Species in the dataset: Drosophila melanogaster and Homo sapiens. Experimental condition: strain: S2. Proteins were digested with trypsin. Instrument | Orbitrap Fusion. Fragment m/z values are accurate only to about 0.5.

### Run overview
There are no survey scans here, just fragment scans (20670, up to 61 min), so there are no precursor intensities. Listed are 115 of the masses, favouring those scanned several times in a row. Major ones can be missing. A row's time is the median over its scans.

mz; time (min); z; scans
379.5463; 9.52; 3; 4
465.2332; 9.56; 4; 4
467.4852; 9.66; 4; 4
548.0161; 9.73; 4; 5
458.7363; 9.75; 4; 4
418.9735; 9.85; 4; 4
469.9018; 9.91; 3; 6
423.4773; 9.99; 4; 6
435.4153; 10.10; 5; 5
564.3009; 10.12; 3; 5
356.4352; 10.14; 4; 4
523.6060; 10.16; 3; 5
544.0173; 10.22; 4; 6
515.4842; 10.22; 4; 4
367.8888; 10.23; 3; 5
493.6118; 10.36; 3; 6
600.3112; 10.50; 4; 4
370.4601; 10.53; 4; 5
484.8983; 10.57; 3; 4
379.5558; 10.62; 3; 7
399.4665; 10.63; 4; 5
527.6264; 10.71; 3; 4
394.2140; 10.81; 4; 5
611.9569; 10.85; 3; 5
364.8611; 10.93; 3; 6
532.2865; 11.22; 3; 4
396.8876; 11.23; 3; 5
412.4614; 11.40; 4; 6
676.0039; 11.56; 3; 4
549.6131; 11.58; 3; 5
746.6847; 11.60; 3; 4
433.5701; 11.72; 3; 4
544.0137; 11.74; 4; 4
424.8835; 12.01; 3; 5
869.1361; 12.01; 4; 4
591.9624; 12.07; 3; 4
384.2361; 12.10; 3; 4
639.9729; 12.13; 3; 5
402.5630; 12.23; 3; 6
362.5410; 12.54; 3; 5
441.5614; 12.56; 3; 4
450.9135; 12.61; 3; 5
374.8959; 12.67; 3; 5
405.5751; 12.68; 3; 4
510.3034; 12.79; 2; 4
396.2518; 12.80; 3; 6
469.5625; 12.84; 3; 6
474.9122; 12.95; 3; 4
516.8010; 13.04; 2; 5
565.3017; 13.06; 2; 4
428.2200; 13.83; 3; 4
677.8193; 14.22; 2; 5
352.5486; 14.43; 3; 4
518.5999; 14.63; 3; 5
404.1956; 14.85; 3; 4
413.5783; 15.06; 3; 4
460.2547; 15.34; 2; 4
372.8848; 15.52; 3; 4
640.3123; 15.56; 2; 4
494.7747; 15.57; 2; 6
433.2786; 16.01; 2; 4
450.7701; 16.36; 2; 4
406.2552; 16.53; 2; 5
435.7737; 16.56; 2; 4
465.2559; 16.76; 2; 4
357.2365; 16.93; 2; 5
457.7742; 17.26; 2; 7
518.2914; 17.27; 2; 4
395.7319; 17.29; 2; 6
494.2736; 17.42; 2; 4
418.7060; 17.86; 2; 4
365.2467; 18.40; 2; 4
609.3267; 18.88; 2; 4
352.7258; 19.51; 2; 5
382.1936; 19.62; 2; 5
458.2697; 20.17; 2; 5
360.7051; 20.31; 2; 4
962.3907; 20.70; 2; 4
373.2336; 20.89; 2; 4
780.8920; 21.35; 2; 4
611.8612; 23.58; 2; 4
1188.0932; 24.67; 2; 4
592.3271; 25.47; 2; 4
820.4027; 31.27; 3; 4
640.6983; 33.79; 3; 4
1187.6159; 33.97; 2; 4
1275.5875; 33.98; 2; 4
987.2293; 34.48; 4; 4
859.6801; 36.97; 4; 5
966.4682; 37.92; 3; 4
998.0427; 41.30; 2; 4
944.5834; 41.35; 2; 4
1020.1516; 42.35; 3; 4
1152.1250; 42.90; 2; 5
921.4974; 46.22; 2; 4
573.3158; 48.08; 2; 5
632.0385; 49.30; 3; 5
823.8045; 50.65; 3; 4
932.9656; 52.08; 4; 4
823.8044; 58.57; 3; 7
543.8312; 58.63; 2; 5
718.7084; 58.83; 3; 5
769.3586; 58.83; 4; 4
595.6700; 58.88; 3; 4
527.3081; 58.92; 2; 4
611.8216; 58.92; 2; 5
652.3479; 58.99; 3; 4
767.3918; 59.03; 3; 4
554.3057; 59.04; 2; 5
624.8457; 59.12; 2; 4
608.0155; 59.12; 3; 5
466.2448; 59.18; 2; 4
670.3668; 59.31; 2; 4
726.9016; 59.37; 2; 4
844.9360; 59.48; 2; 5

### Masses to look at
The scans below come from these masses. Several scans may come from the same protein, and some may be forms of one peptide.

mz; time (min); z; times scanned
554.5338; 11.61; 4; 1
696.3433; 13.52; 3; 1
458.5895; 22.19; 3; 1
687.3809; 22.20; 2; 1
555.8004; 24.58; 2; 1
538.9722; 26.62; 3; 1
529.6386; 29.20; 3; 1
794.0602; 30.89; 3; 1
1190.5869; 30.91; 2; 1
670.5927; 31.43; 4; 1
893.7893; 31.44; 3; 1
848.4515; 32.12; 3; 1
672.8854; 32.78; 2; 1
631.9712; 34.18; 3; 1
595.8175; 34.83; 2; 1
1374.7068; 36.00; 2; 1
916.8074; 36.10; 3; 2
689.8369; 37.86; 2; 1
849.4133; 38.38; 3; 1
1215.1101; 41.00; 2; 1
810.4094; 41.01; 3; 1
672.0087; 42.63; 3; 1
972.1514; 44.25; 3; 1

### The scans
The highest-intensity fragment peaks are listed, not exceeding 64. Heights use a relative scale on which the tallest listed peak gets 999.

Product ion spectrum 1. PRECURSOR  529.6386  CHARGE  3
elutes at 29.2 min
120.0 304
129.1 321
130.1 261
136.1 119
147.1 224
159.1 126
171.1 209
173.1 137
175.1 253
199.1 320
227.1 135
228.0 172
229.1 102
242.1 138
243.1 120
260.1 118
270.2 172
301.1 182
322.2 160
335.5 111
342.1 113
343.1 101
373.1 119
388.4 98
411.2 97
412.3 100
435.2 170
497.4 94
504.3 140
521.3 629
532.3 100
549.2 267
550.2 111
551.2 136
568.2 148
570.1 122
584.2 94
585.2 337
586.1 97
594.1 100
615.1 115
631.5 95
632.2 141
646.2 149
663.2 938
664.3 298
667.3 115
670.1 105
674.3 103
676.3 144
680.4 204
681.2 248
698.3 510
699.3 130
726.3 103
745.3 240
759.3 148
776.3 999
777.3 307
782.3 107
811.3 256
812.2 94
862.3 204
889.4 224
Annotation:
175.1,y1 +R
322.2,y2 +F
435.2,y3 +L
549.2,y4 +N
663.2,y5 +N
776.3,y6 +I
889.4,y7 +L
585.2,b5
698.3,b6 +L
811.3,b7 +L
646.2,y5-17
120.0,F immonium
550.2,y4 13C
586.1,b5 13C
664.3,y5 13C
699.3,b6 13C
777.3,y6 13C
812.2,b7 13C
Candidate: NKLDNLLINNLFR
Assignment confidence: 99%
Other contenders: nothing close
Protein: Structural maintenance of chromosomes protein (SMC3, Q24098)

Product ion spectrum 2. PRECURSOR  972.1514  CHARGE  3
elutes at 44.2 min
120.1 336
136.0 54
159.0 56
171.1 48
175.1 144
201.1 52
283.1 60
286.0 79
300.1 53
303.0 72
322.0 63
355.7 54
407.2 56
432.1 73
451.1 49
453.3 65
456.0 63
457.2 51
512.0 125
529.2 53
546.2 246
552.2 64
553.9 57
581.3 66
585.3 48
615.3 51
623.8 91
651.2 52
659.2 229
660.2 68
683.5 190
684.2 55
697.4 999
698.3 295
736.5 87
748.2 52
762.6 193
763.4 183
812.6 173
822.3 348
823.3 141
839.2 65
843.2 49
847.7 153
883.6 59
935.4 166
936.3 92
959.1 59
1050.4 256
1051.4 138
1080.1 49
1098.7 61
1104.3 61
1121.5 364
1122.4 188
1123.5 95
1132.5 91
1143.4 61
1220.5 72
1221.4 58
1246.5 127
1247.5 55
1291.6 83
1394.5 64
Annotation:
175.1,y1 +R
303.0,y2 +Q
432.1,y3 +E
546.2,y4 +N
659.2,y5 +L
822.3,y6 +Y
935.4,y7 +L
1050.4,y8 +D
1121.5,y9 +A
1220.5,y10 +V
1291.6,y11 +A
322.0,b3 +(pyro)-QLP
552.2,b5 +MV
843.2,b8 +GPH
1132.5,b11 +FAA
1246.5,b12 +N
623.8,b12(2+)
697.4,b13(2+) +F
762.6,b14(2+) +M
812.6,b15(2+) +V
847.7,b16(2+) +A
286.0,y2-17
529.2,y4-17
120.1,F immonium
136.0,Y immonium
660.2,y5 13C
823.3,y6 13C
936.3,y7 13C
1051.4,y8 13C
1122.4,y9 13C
1221.4,y10 13C
1247.5,b12 13C
Candidate: (pyro)-QLPMVGPHFAANFMVAVADLYLNEQR
Assignment confidence: 99%
Other contenders: nothing close
Protein: Integrator complex subunit 15 (IntS15, Q9VPF9)

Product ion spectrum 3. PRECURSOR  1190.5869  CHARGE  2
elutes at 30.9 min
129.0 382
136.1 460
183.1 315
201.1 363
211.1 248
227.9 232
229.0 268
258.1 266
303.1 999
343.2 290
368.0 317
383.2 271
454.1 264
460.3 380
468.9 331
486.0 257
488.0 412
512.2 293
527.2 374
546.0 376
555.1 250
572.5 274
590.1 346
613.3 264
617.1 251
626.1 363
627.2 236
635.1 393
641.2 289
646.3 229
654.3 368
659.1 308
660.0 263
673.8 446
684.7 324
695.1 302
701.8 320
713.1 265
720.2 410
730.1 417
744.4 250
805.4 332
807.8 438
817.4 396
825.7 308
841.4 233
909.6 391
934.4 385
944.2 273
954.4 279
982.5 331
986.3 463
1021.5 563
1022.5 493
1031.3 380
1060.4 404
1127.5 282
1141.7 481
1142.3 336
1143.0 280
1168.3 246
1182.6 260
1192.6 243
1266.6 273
Annotation:
303.1,y2 +QR
546.0,y4 +QD
720.2,y6 +SS
934.4,y8 +TL
1021.5,y9 +S
825.7,y14(2+)
982.5,y17(2+) +AEL
488.0,b5
617.1,b6 +E
730.1,b7 +L
986.3,b9 +KQ
841.4,b8-17
Candidate: SSLEAELKQELMSTLSSQDQR
Assignment confidence: 95%
Other contenders: nothing close
Protein: Structural maintenance of chromosomes protein (SMC3, Q24098)

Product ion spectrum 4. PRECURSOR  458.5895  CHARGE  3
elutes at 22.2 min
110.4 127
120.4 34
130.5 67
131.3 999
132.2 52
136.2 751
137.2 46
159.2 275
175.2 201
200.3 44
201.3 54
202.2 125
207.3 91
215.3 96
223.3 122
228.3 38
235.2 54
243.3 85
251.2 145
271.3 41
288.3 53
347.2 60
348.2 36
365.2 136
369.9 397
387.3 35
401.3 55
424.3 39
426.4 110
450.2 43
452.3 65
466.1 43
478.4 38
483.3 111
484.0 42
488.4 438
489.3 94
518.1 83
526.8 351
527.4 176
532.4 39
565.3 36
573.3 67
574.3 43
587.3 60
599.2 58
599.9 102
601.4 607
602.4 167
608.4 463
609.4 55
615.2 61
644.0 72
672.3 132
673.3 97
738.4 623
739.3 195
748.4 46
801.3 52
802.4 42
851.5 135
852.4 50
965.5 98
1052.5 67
Annotation:
175.2,y1 +R
288.3,y2 +L
401.3,y3 +L
201.3,y3(2+)
488.4,y4 +S
601.4,y5 +L
738.4,y6 +H
369.9,y6(2+)
851.5,y7 +L
426.4,y7(2+)
965.5,y8 +N
483.3,y8(2+)
1052.5,y9 +S
526.8,y9(2+)
608.4,y10(2+) +Y
644.0,y11(2+) +A
159.2,b2 +SA
387.3,b7(2+)
131.3,a2
136.2,Y immonium
489.3,y4 13C
602.4,y5 13C
739.3,y6 13C
852.4,y7 13C
Candidate: SAYSNLHLSLLR
Assignment confidence: 99%
Other contenders: nothing close
Protein: Integrator complex subunit 15 (IntS15, Q9VPF9)

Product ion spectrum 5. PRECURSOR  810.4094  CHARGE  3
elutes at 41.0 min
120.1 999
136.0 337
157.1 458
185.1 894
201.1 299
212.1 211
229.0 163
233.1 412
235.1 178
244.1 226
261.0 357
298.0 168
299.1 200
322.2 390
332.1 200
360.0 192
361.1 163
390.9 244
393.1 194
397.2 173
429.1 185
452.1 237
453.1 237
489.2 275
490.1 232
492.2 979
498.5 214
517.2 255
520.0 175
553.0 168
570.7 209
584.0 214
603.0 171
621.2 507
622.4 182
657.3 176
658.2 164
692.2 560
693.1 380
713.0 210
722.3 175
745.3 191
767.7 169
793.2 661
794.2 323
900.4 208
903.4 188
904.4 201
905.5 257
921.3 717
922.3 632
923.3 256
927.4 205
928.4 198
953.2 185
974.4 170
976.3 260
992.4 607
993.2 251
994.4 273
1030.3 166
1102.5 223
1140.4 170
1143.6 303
Annotation:
322.2,y2 +FR
492.2,y4 +GI
621.2,y5 +E
692.2,y6 +A
793.2,y7 +T
397.2,y7(2+)
921.3,y8 +Q
992.4,y9 +A
570.7,y10(2+) +F
185.1,b2 +AI
298.0,b3 +L
657.3,b6 +PYV
900.4,b8 +EN
903.4,y8-18
157.1,a2
120.1,F immonium
136.0,Y immonium
622.4,y5 13C
794.2,y7 13C
993.2,y9 13C
Candidate: AILPYVENFENFAQTAEGIFR
Assignment confidence: 99%
Other contenders: nothing close
Protein: Exocyst complex component 1 (Sec3, Q9VVG4)

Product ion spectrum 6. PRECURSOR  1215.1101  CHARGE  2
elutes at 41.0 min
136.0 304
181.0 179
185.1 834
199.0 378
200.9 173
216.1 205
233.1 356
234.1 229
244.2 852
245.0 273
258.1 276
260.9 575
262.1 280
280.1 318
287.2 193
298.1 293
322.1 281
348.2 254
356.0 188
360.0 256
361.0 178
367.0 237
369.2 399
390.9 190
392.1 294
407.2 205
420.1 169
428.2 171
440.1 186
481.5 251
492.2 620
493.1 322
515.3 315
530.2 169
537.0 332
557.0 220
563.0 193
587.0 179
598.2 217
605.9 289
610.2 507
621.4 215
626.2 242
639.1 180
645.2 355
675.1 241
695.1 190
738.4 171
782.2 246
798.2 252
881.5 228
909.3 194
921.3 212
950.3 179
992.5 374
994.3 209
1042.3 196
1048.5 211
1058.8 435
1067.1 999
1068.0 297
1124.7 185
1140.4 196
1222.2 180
The same neutral mass as scan 5, in a different charge state and at about the same time. The peaks in common include that scan's b2, b3, y2, y4, y8 and y9.
Annotation:
322.1,y2 +FR
492.2,y4 +GI
921.3,y8
992.5,y9 +A
185.1,b2 +AI
298.1,b3 +L
280.1,b3-18
530.2,a5
136.0,Y immonium
Candidate: AILPYVENFENFAQTAEGIFR
Assignment confidence: 90%
Other contenders: nothing close
Protein: Exocyst complex component 1 (Sec3, Q9VVG4)

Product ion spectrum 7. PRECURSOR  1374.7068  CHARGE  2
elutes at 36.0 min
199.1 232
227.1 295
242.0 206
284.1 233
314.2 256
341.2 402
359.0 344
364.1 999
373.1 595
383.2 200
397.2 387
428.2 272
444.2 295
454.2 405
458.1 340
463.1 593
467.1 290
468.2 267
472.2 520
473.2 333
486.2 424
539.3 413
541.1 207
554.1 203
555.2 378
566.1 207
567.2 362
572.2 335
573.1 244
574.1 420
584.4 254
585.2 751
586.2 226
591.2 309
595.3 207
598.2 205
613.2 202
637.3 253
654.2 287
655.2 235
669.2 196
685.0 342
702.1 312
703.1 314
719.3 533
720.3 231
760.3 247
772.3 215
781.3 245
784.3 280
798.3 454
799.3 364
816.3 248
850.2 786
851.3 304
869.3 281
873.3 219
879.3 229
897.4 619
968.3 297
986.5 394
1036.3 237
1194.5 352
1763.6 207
Annotation:
364.1,y3 +GC(cam)K
463.1,y4 +V
591.2,y5 +Q
719.3,y6 +Q
850.2,y7 +M
1036.3,y8 +W
1194.5,y10 +GT
227.1,b2 +LI
314.2,b3 +S
486.2,b5 +TA
585.2,b6 +V
816.3,b9 +SGS
986.5,b11 +VA
574.1,y5-17
397.2,b4-18
567.2,b6-18
654.2,b7-18
798.3,b9-18
897.4,b10-18
199.1,a2
586.2,b6 13C
720.3,y6 13C
851.3,y7 13C
Candidate: LISTAVSGSVAPLLSSAGTWMQQVGC(cam)K
Assignment confidence: 99%
Other contenders: nothing close
Protein: Integrator complex subunit 15 (IntS15, Q9VPF9)

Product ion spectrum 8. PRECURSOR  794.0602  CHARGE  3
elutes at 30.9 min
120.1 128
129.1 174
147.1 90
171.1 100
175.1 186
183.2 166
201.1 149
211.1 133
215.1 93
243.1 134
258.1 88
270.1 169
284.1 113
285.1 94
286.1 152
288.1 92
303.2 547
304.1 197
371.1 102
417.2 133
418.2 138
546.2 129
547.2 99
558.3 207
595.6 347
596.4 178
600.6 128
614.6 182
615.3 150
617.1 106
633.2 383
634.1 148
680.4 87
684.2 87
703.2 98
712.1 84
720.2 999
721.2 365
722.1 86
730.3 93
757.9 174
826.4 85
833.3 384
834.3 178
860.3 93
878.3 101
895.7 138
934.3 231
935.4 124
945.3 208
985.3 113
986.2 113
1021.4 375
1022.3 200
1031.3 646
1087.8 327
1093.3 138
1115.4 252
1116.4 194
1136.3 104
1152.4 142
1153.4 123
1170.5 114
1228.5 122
The same neutral mass as scan 3, in a different charge state and at about the same time. Shared peaks include scan 3's b6, b7, y2, y4, y6, y8 and y9.
Annotation:
175.1,y1 +R
303.2,y2 +Q
418.2,y3 +D
546.2,y4 +Q
633.2,y5 +S
720.2,y6 +S
833.3,y7 +L
934.3,y8 +T
1021.4,y9 +S
1152.4,y10 +M
288.1,b3 +SSL
417.2,b4 +E
617.1,b6 +AE
730.3,b7 +L
1115.4,b10 +KQE
558.3,b10(2+)
1228.5,b11 +L
680.4,b12(2+) +M
286.1,y2-17
703.2,y6-17
270.1,b3-18
147.1,a2
634.1,y5 13C
721.2,y6 13C
834.3,y7 13C
935.4,y8 13C
1022.3,y9 13C
1116.4,b10 13C
1153.4,y10 13C
Candidate: SSLEAELKQELMSTLSSQDQR
Assignment confidence: 99%
Other contenders: nothing close
Protein: Structural maintenance of chromosomes protein (SMC3, Q24098)

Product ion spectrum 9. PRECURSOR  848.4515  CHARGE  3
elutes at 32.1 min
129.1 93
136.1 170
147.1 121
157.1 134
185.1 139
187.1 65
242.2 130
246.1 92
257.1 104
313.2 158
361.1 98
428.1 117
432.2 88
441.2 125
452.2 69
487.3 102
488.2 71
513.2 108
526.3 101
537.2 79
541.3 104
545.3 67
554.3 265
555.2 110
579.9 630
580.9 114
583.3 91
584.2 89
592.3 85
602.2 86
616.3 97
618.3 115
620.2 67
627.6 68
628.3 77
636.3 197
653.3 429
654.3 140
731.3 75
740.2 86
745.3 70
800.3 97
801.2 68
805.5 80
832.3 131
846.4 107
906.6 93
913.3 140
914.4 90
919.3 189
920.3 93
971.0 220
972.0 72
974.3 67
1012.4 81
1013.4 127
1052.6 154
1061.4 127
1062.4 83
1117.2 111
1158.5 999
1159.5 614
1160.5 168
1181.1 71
Annotation:
147.1,y1 +K
246.1,y2 +V
487.3,y4 +QI
618.3,y5 +M
731.3,y6 +L
846.4,y7 +D
974.3,y8 +Q
1061.4,y9 +S
1158.5,y10 +P
579.9,y10(2+)
185.1,b2 +AL
313.2,b3 +Q
441.2,b4 +Q
554.3,b5 +L
653.3,b6 +V
1013.4,b10
129.1,y1-18
537.2,b5-17
592.3,b12-18(2+)
157.1,a2
526.3,a5
636.3,b6-17 or y11(2+)
555.2,b5 13C
654.3,b6 13C
1062.4,y9 13C
1159.5,y10 13C
Candidate: ALQQLVSSGESTALPSQDLMQIVK
Assignment confidence: 99%
Other contenders: nothing close
Protein: Integrator complex subunit 15 (IntS15, Q9VPF9)

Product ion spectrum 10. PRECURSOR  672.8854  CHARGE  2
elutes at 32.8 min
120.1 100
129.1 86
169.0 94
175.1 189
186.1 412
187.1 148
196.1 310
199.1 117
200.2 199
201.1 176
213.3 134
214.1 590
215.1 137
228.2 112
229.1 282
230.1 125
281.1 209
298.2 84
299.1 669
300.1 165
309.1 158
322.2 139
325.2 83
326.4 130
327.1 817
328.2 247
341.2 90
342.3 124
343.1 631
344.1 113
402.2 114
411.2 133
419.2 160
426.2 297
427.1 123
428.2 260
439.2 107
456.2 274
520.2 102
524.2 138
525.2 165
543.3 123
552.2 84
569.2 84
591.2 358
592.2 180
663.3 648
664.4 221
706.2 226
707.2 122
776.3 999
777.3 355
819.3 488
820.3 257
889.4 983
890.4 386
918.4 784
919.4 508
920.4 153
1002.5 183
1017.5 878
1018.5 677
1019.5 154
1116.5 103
Against scan 1, this peptide measures about 242.14 Da lighter. Shared peaks include scan 1's y1, y2, y5, y6 and y7. Shifted by that mass: that scan's b5 to 343.1 (b3 here), b6 to 456.2 (b4 here), b7 to 569.2 (b5 here).
Annotation:
175.1,y1 +R
322.2,y2 +F
663.3,y5 +NNL
776.3,y6 +I
889.4,y7 +L
1002.5,y8 +L
1116.5,y9 +N
229.1,b2 +LD
343.1,b3 +N
456.2,b4 +L
569.2,b5 +L
439.2,b4-17
552.2,b5-17
428.2,a4
120.1,F immonium
664.4,y5 13C
777.3,y6 13C
890.4,y7 13C
Candidate: LDNLLINNLFR
Assignment confidence: 99%
Other contenders: nothing close
Protein: Structural maintenance of chromosomes protein (SMC3, Q24098)

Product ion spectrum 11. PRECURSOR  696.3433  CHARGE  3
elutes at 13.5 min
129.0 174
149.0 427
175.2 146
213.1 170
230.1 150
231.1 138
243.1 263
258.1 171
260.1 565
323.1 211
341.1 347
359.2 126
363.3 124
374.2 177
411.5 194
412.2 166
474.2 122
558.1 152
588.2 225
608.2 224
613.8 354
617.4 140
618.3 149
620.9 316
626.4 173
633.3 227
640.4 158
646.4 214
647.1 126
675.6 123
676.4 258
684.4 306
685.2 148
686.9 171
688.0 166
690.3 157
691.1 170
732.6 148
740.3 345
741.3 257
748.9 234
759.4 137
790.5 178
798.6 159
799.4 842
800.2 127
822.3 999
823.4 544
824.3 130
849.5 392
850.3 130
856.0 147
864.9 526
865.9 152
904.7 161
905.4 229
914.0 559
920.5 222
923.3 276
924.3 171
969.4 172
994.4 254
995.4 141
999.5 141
Annotation:
175.2,y1 +R
633.3,y5
999.5,y8 +THK
620.9,y10(2+) +LQ
685.2,y11(2+) +Q
748.9,y12(2+) +Q
799.4,y13(2+) +T
864.9,y14(2+) +M
359.2,b3 +ETQ
213.1,b2-18
341.1,b3-18
Candidate: ETQMTQQLQTHKEELSR
Assignment confidence: 99%
Other contenders: nothing close
Protein: Structural maintenance of chromosomes protein (SMC3, Q24098)

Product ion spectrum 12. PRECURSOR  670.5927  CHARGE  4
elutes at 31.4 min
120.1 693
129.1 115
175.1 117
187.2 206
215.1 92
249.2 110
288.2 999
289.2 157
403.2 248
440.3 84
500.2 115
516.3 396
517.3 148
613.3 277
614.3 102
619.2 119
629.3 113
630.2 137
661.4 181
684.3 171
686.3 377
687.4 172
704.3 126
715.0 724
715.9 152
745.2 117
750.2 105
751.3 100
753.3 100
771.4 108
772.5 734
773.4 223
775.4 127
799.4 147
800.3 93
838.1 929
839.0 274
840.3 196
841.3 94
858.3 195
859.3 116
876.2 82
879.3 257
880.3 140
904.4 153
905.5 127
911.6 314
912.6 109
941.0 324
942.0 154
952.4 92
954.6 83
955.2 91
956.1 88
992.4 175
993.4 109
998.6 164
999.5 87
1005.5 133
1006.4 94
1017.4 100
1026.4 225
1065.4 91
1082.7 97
Annotation:
175.1,y1 +R
288.2,y2 +L
403.2,y3 +D
516.3,y4 +L
629.3,y5 +L
686.3,y6 +G
799.4,y7 +L
715.0,y12(2+)
772.5,y13(2+) +D
838.1,y14(2+) +M
911.6,y15(2+) +F
955.2,y16(2+) +S
998.6,y17(2+) +S
500.2,b4
613.3,b5 +I
684.3,b6 +A
771.4,b7 +S
858.3,b8 +S
1005.5,b9 +F
941.0,b16(2+)
1026.4,b18(2+) +LG
1082.7,b19(2+) +L
775.4,b13-18(2+)
120.1,F immonium
517.3,y4 13C
614.3,b5 13C
687.4,y6 13C
800.3,y7 13C
859.3,b8 13C
1006.4,b9 13C
Candidate: KLEEIASSFMDC(cam)RPTDLGLLDLR
Assignment confidence: 99%
Other contenders: nothing close
Protein: Uncharacterized protein (CG12608, C5I7R2)

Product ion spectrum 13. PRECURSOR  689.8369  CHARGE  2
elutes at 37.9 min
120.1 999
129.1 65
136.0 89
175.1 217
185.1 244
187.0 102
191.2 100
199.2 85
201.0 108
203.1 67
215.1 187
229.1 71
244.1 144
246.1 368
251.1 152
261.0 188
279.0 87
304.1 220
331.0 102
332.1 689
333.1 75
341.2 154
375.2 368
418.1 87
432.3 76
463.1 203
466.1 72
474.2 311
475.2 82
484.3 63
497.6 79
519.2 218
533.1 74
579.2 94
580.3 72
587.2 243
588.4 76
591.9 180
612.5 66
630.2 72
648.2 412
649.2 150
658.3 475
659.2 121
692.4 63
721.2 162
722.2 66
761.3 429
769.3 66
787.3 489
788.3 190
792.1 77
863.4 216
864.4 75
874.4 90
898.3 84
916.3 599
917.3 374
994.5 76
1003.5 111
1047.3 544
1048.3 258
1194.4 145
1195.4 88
Annotation:
175.1,y1 +R
246.1,y2 +A
375.2,y3 +E
474.2,y4 +V
587.2,y5 +L
658.3,y6 +A
787.3,y7 +E
916.3,y8 +E
1047.3,y9 +M
1194.4,y10 +F
185.1,b2 +(ac)-AA
332.1,b3 +F
463.1,b4 +M
721.2,b6 +EE
792.1,b7 +A
229.1,y2-17
769.3,y7-18
898.3,y8-18
304.1,a3
120.1,F immonium
475.2,y4 13C
588.4,y5 13C
659.2,y6 13C
722.2,b6 13C
788.3,y7 13C
917.3,y8 13C
1048.3,y9 13C
1195.4,y10 13C
Candidate: (ac)-AAFMEEALVEAR
Assignment confidence: 99%
Other contenders: nothing close
Protein: RE41712p (Dmel\CG5292, Q9VEM0)

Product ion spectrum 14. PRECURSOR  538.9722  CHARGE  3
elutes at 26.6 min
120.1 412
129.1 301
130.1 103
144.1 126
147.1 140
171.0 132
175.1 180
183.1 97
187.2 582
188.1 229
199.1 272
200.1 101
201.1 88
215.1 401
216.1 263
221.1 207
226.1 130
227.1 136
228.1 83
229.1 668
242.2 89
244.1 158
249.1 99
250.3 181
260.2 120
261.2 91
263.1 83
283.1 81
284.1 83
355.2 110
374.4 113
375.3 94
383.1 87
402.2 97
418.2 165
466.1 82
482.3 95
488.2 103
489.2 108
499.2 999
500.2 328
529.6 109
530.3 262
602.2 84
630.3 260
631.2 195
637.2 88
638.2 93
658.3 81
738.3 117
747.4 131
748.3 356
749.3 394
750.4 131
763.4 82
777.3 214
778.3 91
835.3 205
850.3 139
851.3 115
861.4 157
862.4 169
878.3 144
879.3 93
Annotation:
175.1,y1 +R
402.2,y3 +LN
499.2,y4 +P
250.3,y4(2+)
630.3,y5 +M
777.3,y6 +F
878.3,y7 +T
489.2,y8(2+) +V
242.2,b2 +LK
355.2,b3 +L
482.3,y4-17
120.1,F immonium
500.2,y4 13C
778.3,y6 13C
879.3,y7 13C
Candidate: LKLPGEVTFMPLNR
Assignment confidence: 99%
Other contenders: nothing close
Protein: Structural maintenance of chromosomes protein (SMC3, Q24098)

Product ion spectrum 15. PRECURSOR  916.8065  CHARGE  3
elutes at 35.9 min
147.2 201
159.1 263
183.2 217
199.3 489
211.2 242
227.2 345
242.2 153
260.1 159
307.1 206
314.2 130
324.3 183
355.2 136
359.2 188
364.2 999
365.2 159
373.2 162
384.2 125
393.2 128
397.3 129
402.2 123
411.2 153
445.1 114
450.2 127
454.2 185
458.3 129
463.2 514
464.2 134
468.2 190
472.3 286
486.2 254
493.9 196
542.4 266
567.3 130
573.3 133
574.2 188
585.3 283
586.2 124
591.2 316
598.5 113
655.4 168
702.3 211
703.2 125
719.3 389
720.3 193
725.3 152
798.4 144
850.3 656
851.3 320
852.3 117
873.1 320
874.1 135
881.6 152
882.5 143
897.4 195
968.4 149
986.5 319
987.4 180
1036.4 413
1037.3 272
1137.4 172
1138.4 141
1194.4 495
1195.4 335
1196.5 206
Same neutral mass as scan 7, in a different charge state and at about the same time. Recurring here: that scan's b11, y3, y4, y5, y6, y7, y8 and y10.
Annotation:
147.2,y1 +K
307.1,y2 +C(cam)
364.2,y3 +G
463.2,y4 +V
591.2,y5 +Q
719.3,y6 +Q
850.3,y7 +M
1036.4,y8 +W
1137.4,y9 +T
1194.4,y10 +G
227.2,b2 +LI
314.2,b3 +S
486.2,b5 +TA
585.3,b6 +V
986.5,b11
655.4,b14(2+) +PLL
574.2,y5-17
702.3,y6-17
873.1,y16-18(2+)
397.3,b4-18
468.2,b5-18
567.3,b6-18
798.4,b9-18
897.4,b10-18
968.4,b11-18
199.3,a2
458.3,a5 or b10(2+)
159.1,W immonium
365.2,y3 13C
464.2,y4 13C
586.2,b6 13C
703.2,y6-17 13C
851.3,y7 13C
987.4,b11 13C
1037.3,y8 13C
1138.4,y9 13C
1195.4,y10 13C
Candidate: LISTAVSGSVAPLLSSAGTWMQQVGC(cam)K
Assignment confidence: 99%
Other contenders: nothing close
Protein: Integrator complex subunit 15 (IntS15, Q9VPF9)

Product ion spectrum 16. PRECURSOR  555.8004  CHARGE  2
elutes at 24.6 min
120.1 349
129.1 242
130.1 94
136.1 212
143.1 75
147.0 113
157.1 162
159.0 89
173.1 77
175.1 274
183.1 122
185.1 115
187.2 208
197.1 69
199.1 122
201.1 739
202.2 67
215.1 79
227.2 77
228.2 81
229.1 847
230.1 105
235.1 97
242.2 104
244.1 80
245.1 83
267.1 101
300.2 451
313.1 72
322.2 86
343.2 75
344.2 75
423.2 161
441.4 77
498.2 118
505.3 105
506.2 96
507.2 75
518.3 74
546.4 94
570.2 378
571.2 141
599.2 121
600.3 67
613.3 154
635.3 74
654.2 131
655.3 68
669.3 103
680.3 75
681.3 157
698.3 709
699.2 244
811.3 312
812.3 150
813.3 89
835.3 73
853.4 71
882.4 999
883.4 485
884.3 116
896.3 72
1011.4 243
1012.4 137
Annotation:
175.1,y1 +R
322.2,y2 +F
423.2,y3 +T
570.2,y4 +F
698.3,y5 +Q
811.3,y6 +I
882.4,y7 +A
1011.4,y8 +E
229.1,b2 +VE
300.2,b3 +A
157.1,y1-18
680.3,y5-18
201.1,a2
120.1,F immonium
571.2,y4 13C
699.2,y5 13C
812.3,y6 13C
883.4,y7 13C
1012.4,y8 13C
Candidate: VEAIQFTFR
Assignment confidence: 99%
Other contenders: nothing close
Protein: Structural maintenance of chromosomes protein (SMC3, Q24098)

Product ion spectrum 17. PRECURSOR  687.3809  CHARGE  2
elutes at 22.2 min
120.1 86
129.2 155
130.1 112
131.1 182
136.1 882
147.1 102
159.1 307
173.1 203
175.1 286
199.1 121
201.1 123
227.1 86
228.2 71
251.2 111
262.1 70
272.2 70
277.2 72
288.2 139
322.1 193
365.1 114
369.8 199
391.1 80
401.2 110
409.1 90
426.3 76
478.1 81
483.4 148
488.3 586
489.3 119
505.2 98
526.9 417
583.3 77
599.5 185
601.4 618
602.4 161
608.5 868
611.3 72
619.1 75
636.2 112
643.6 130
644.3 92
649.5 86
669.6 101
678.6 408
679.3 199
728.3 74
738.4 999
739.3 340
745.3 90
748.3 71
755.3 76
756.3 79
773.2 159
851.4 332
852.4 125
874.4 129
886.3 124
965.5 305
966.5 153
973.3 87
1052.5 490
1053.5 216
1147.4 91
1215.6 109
The same neutral mass as scan 4, at another charge and at about the same time. The peaks in common include scan 4's y6(2+), y7, y7(2+), y8, y8(2+), y9, y9(2+) and y10(2+).
Annotation:
175.1,y1 +R
288.2,y2 +L
401.2,y3 +L
488.3,y4 +S
601.4,y5 +L
738.4,y6 +H
369.8,y6(2+)
851.4,y7 +L
426.3,y7(2+)
965.5,y8 +N
483.4,y8(2+)
1052.5,y9 +S
526.9,y9(2+)
1215.6,y10 +Y
608.5,y10(2+)
159.1,b2 +SA
322.1,b3 +Y
409.1,b4 +S
636.2,b6 +NL
773.2,b7 +H
886.3,b8 +L
973.3,b9 +S
583.3,y5-18
391.1,b4-18
505.2,b5-18
619.1,b6-17
755.3,b7-18
756.3,b7-17
131.1,a2
678.6,precursor-18(2+)
136.1,Y immonium
489.3,y4 13C
602.4,y5 13C
739.3,y6 13C
852.4,y7 13C
966.5,y8 13C
1053.5,y9 13C
Candidate: SAYSNLHLSLLR
Assignment confidence: 99%
Other contenders: nothing close
Protein: Integrator complex subunit 15 (IntS15, Q9VPF9)

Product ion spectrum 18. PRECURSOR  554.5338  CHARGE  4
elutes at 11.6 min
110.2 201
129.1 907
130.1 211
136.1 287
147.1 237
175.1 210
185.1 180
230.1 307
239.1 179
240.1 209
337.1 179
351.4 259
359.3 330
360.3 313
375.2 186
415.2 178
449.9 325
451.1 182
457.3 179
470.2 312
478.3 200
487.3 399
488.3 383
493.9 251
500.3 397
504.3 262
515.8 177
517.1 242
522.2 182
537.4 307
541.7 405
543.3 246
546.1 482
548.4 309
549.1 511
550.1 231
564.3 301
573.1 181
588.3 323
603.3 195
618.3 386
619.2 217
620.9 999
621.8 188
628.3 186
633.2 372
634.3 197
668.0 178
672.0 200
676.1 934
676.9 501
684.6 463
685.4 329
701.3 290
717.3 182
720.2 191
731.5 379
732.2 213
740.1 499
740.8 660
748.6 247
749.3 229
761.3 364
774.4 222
Relative to scan 11, this peptide measures about 128.10 Da heavier. The peaks in common include that scan's y1, y5 and y10(2+). Shifted by that mass: that scan's b3 to 487.3 (b4 here).
Annotation:
175.1,y1 +R
375.2,y3 +LS
504.3,y4 +E
633.2,y5 +E
761.3,y6 +K
449.9,y7(2+) +H
564.3,y9(2+) +QT
620.9,y10(2+) +L
359.3,b3 +KET
487.3,b4 +Q
618.3,b5 +M
240.1,b2-18
701.3,b6-18
230.1,a2
110.2,H immonium
634.3,y5 13C
Candidate: KETQMTQQLQTHKEELSR
Assignment confidence: 99%
Other contenders: nothing close
Protein: Structural maintenance of chromosomes protein (SMC3, Q24098)

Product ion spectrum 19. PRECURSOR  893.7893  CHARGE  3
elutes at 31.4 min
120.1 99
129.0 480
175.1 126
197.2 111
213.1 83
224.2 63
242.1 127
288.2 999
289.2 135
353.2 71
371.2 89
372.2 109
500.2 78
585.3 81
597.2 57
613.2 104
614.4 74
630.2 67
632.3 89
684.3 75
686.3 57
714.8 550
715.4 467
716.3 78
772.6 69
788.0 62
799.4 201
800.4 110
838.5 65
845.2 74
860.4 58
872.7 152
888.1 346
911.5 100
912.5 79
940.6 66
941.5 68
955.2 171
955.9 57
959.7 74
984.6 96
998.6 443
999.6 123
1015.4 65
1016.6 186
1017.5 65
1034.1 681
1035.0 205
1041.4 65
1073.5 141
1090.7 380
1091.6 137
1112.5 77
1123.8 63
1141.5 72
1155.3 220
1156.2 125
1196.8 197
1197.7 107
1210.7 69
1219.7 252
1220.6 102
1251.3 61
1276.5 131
The same neutral mass as scan 12, at another charge and at about the same time. Shared peaks include that scan's y2, y6, y7, y12(2+), y13(2+), y15(2+), y16(2+) and y17(2+).
Annotation:
175.1,y1 +R
288.2,y2 +L
686.3,y6
799.4,y7 +L
1015.4,y9 +TD
1112.5,y10 +P
714.8,y12(2+) +C(cam)R
772.6,y13(2+) +D
911.5,y15(2+) +FM
955.2,y16(2+) +S
998.6,y17(2+) +S
1034.1,y18(2+) +A
1090.7,y19(2+) +I
1155.3,y20(2+) +E
1219.7,y21(2+) +E
1276.5,y22(2+) +L
242.1,b2 +KL
371.2,b3 +E
500.2,b4 +E
613.2,b5 +I
684.3,b6 +A
1196.8,b21(2+)
1210.7,y21-18(2+)
224.2,b2-18
353.2,b3-18
1073.5,b19-18(2+)
585.3,a5
888.1,precursor-18(3+)
120.1,F immonium
800.4,y7 13C
Candidate: KLEEIASSFMDC(cam)RPTDLGLLDLR
Assignment confidence: 99%
Other contenders: nothing close
Protein: Uncharacterized protein (CG12608, C5I7R2)

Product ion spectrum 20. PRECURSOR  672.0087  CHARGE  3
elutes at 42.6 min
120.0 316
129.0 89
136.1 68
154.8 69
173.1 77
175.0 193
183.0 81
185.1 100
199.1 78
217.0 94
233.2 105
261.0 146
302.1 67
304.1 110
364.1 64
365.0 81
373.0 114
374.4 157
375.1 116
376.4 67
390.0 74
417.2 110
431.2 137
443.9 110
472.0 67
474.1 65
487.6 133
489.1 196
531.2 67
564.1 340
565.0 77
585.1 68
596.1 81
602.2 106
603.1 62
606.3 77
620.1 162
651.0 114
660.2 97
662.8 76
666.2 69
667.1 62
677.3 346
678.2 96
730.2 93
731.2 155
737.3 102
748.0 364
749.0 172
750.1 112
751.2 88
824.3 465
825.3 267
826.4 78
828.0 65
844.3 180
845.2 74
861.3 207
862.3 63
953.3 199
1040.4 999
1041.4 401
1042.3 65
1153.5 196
Annotation:
175.0,y1 +R
304.1,y2 +E
417.2,y3 +L
564.1,y4 +F
677.3,y5 +I
824.3,y6 +F
953.3,y7 +E
1040.4,y8 +S
1153.5,y9 +I
390.0,b3 +QNM(ox)
489.1,b4 +V
620.1,b5 +M
748.0,b6 +Q
861.3,b7 +I
431.2,b7(2+)
487.6,b8(2+) +I
531.2,b9(2+) +S
596.1,b10(2+) +E
373.0,b3-17
472.0,b4-17
730.2,b6-18
731.2,b6-17
844.3,b7-17
660.2,y5-17 or b11-18(2+)
666.2,precursor-18(3+)
120.0,F immonium
565.0,y4 13C
678.2,y5 13C
749.0,b6 13C
825.3,y6 13C
845.2,b7-17 13C
862.3,b7 13C
1041.4,y8 13C
Candidate: QNM(ox)VMQIISEFIFLER
Assignment confidence: 99%
Other contenders: nothing close
Protein: Integrator complex subunit 15 (IntS15, Q9VPF9)

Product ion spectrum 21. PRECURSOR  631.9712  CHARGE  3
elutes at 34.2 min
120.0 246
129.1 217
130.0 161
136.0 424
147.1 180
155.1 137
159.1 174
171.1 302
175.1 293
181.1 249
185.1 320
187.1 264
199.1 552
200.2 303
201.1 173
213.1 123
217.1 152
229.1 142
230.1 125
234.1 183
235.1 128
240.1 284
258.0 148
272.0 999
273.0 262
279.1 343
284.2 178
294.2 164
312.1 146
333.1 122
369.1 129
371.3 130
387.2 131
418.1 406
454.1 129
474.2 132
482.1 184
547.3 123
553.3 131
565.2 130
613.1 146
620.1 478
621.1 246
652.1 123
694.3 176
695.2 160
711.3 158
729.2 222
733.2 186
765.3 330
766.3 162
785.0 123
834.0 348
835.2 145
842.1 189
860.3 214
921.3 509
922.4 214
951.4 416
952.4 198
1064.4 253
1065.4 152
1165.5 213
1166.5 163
Annotation:
175.1,y1 +R
181.1,y2(2+) +W
418.1,y3 +G
620.1,y5 +SD
733.2,y6 +L
921.3,y8 +ST
1165.5,y10 +MI
258.0,b2 +EQ
387.2,b3 +E
729.2,b6 +LTQ
860.3,b7 +M
240.1,b2-18
369.1,b3-18
482.1,b4-18
711.3,b6-18
159.1,W immonium
621.1,y5 13C
922.4,y8 13C
1166.5,y10 13C
Candidate: EQELTQMISTLSDGWR
Assignment confidence: 99%
Other contenders: nothing close
Protein: EG:196F3.2 protein (inc, O76889)

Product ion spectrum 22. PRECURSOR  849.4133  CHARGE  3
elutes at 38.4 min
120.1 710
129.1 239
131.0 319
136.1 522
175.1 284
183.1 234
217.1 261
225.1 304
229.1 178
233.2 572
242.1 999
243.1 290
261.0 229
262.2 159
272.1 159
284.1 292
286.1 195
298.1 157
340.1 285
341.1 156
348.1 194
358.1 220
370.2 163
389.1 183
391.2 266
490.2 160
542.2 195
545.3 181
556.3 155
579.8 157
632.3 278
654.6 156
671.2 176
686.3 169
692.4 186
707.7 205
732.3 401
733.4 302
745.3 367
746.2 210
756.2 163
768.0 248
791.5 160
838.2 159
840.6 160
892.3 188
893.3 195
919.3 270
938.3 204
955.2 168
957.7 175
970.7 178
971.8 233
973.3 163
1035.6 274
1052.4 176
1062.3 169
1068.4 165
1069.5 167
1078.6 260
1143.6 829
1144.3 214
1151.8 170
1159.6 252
Annotation:
175.1,y1 +R
632.3,y5
745.3,y6 +I
732.3,y12(2+)
1035.6,y17(2+)
1143.6,y19(2+) +SE
261.0,b2 +LF
348.1,b3 +S
358.1,y3-17
233.2,a2
892.3,y7 or b15-18(2+)
120.1,F immonium
746.2,y6 13C
Candidate: LFSEC(cam)DFAIKDAEQFIEQLSR
Assignment confidence: 99%
Other contenders: nothing close
Protein: Exocyst complex component 1 (Sec3, Q9VVG4)

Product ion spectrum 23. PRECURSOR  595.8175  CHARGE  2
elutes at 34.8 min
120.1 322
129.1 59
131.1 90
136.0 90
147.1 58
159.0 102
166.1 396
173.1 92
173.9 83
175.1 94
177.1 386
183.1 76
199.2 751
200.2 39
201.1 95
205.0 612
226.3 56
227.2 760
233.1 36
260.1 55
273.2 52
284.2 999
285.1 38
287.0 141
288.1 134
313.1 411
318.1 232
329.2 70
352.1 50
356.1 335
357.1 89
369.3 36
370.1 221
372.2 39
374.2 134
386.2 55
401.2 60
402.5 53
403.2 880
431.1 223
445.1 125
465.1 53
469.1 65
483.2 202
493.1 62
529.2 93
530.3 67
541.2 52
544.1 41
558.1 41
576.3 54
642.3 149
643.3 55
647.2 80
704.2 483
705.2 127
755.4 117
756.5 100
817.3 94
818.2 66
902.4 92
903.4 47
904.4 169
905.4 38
Annotation:
147.1,y1 +K
260.1,y2 +I
445.1,y4 +AN
576.3,y5 +M
647.2,y6 +A
704.2,y7 +G
904.4,y9 +SI
173.9,b1 +(ac)-M
287.0,b2 +L
544.1,b5 +SIG
469.1,b4-18
356.1,b3-18 or y3-18
374.2,y3 or b3
817.3,b8 or y8
705.2,y7 13C
905.4,y9 13C
Candidate: (ac)-MLSIGAMANIK
Assignment confidence: 90%
Other contenders: nothing close
Protein: Exocyst complex component 1 (Sec3, Q9VVG4)

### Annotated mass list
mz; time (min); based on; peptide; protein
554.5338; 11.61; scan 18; KETQMTQQLQTHKEELSR; SMC3
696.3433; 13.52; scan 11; ETQMTQQLQTHKEELSR; SMC3
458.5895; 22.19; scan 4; SAYSNLHLSLLR; IntS15
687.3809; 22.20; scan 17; SAYSNLHLSLLR; IntS15
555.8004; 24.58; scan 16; VEAIQFTFR; SMC3
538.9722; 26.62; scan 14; LKLPGEVTFMPLNR; SMC3
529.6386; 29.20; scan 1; NKLDNLLINNLFR; SMC3
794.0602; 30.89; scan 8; SSLEAELKQELMSTLSSQDQR; SMC3
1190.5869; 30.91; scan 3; SSLEAELKQELMSTLSSQDQR; SMC3
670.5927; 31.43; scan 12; KLEEIASSFMDC(cam)RPTDLGLLDLR; Uncharacterized protein (C5I7R2)
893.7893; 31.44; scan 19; KLEEIASSFMDC(cam)RPTDLGLLDLR; Uncharacterized protein (C5I7R2)
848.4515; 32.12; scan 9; ALQQLVSSGESTALPSQDLMQIVK; IntS15
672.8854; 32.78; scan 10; LDNLLINNLFR; SMC3
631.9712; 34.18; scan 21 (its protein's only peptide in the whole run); EQELTQMISTLSDGWR; inc (rests on one peptide)
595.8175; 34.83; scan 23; (ac)-MLSIGAMANIK; Sec3
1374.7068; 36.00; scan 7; LISTAVSGSVAPLLSSAGTWMQQVGC(cam)K; IntS15
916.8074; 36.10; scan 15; LISTAVSGSVAPLLSSAGTWMQQVGC(cam)K; IntS15
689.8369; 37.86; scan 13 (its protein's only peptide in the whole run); (ac)-AAFMEEALVEAR; RE41712p (Q9VEM0) (rests on one peptide)
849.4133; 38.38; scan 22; LFSEC(cam)DFAIKDAEQFIEQLSR; Sec3
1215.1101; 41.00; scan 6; AILPYVENFENFAQTAEGIFR; Sec3
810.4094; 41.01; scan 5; AILPYVENFENFAQTAEGIFR; Sec3
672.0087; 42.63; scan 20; QNM(ox)VMQIISEFIFLER; IntS15
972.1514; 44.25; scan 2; (pyro)-QLPMVGPHFAANFMVAVADLYLNEQR; IntS15

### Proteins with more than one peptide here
- Scans 1, 3, 8, 10, 11, 14, 16 and 18: 7 peptides of Structural maintenance of chromosomes protein (SMC3, Q24098). These scans cover residues 506-523, 611-624, 806-826, 857-869 and 1056-1064 of its 1231 residues.
- Scans 2, 4, 7, 9, 15, 17 and 20: 5 peptides of Integrator complex subunit 15 (IntS15, Q9VPF9). These scans cover residues 43-58, 124-150, 178-203 and 268-303 of its 373 residues.
- Scans 5, 6, 22 and 23: 3 peptides of Exocyst complex component 1 (Sec3, Q9VVG4). These scans cover residues 1-11, 191-211 and 665-685 of its 889 residues.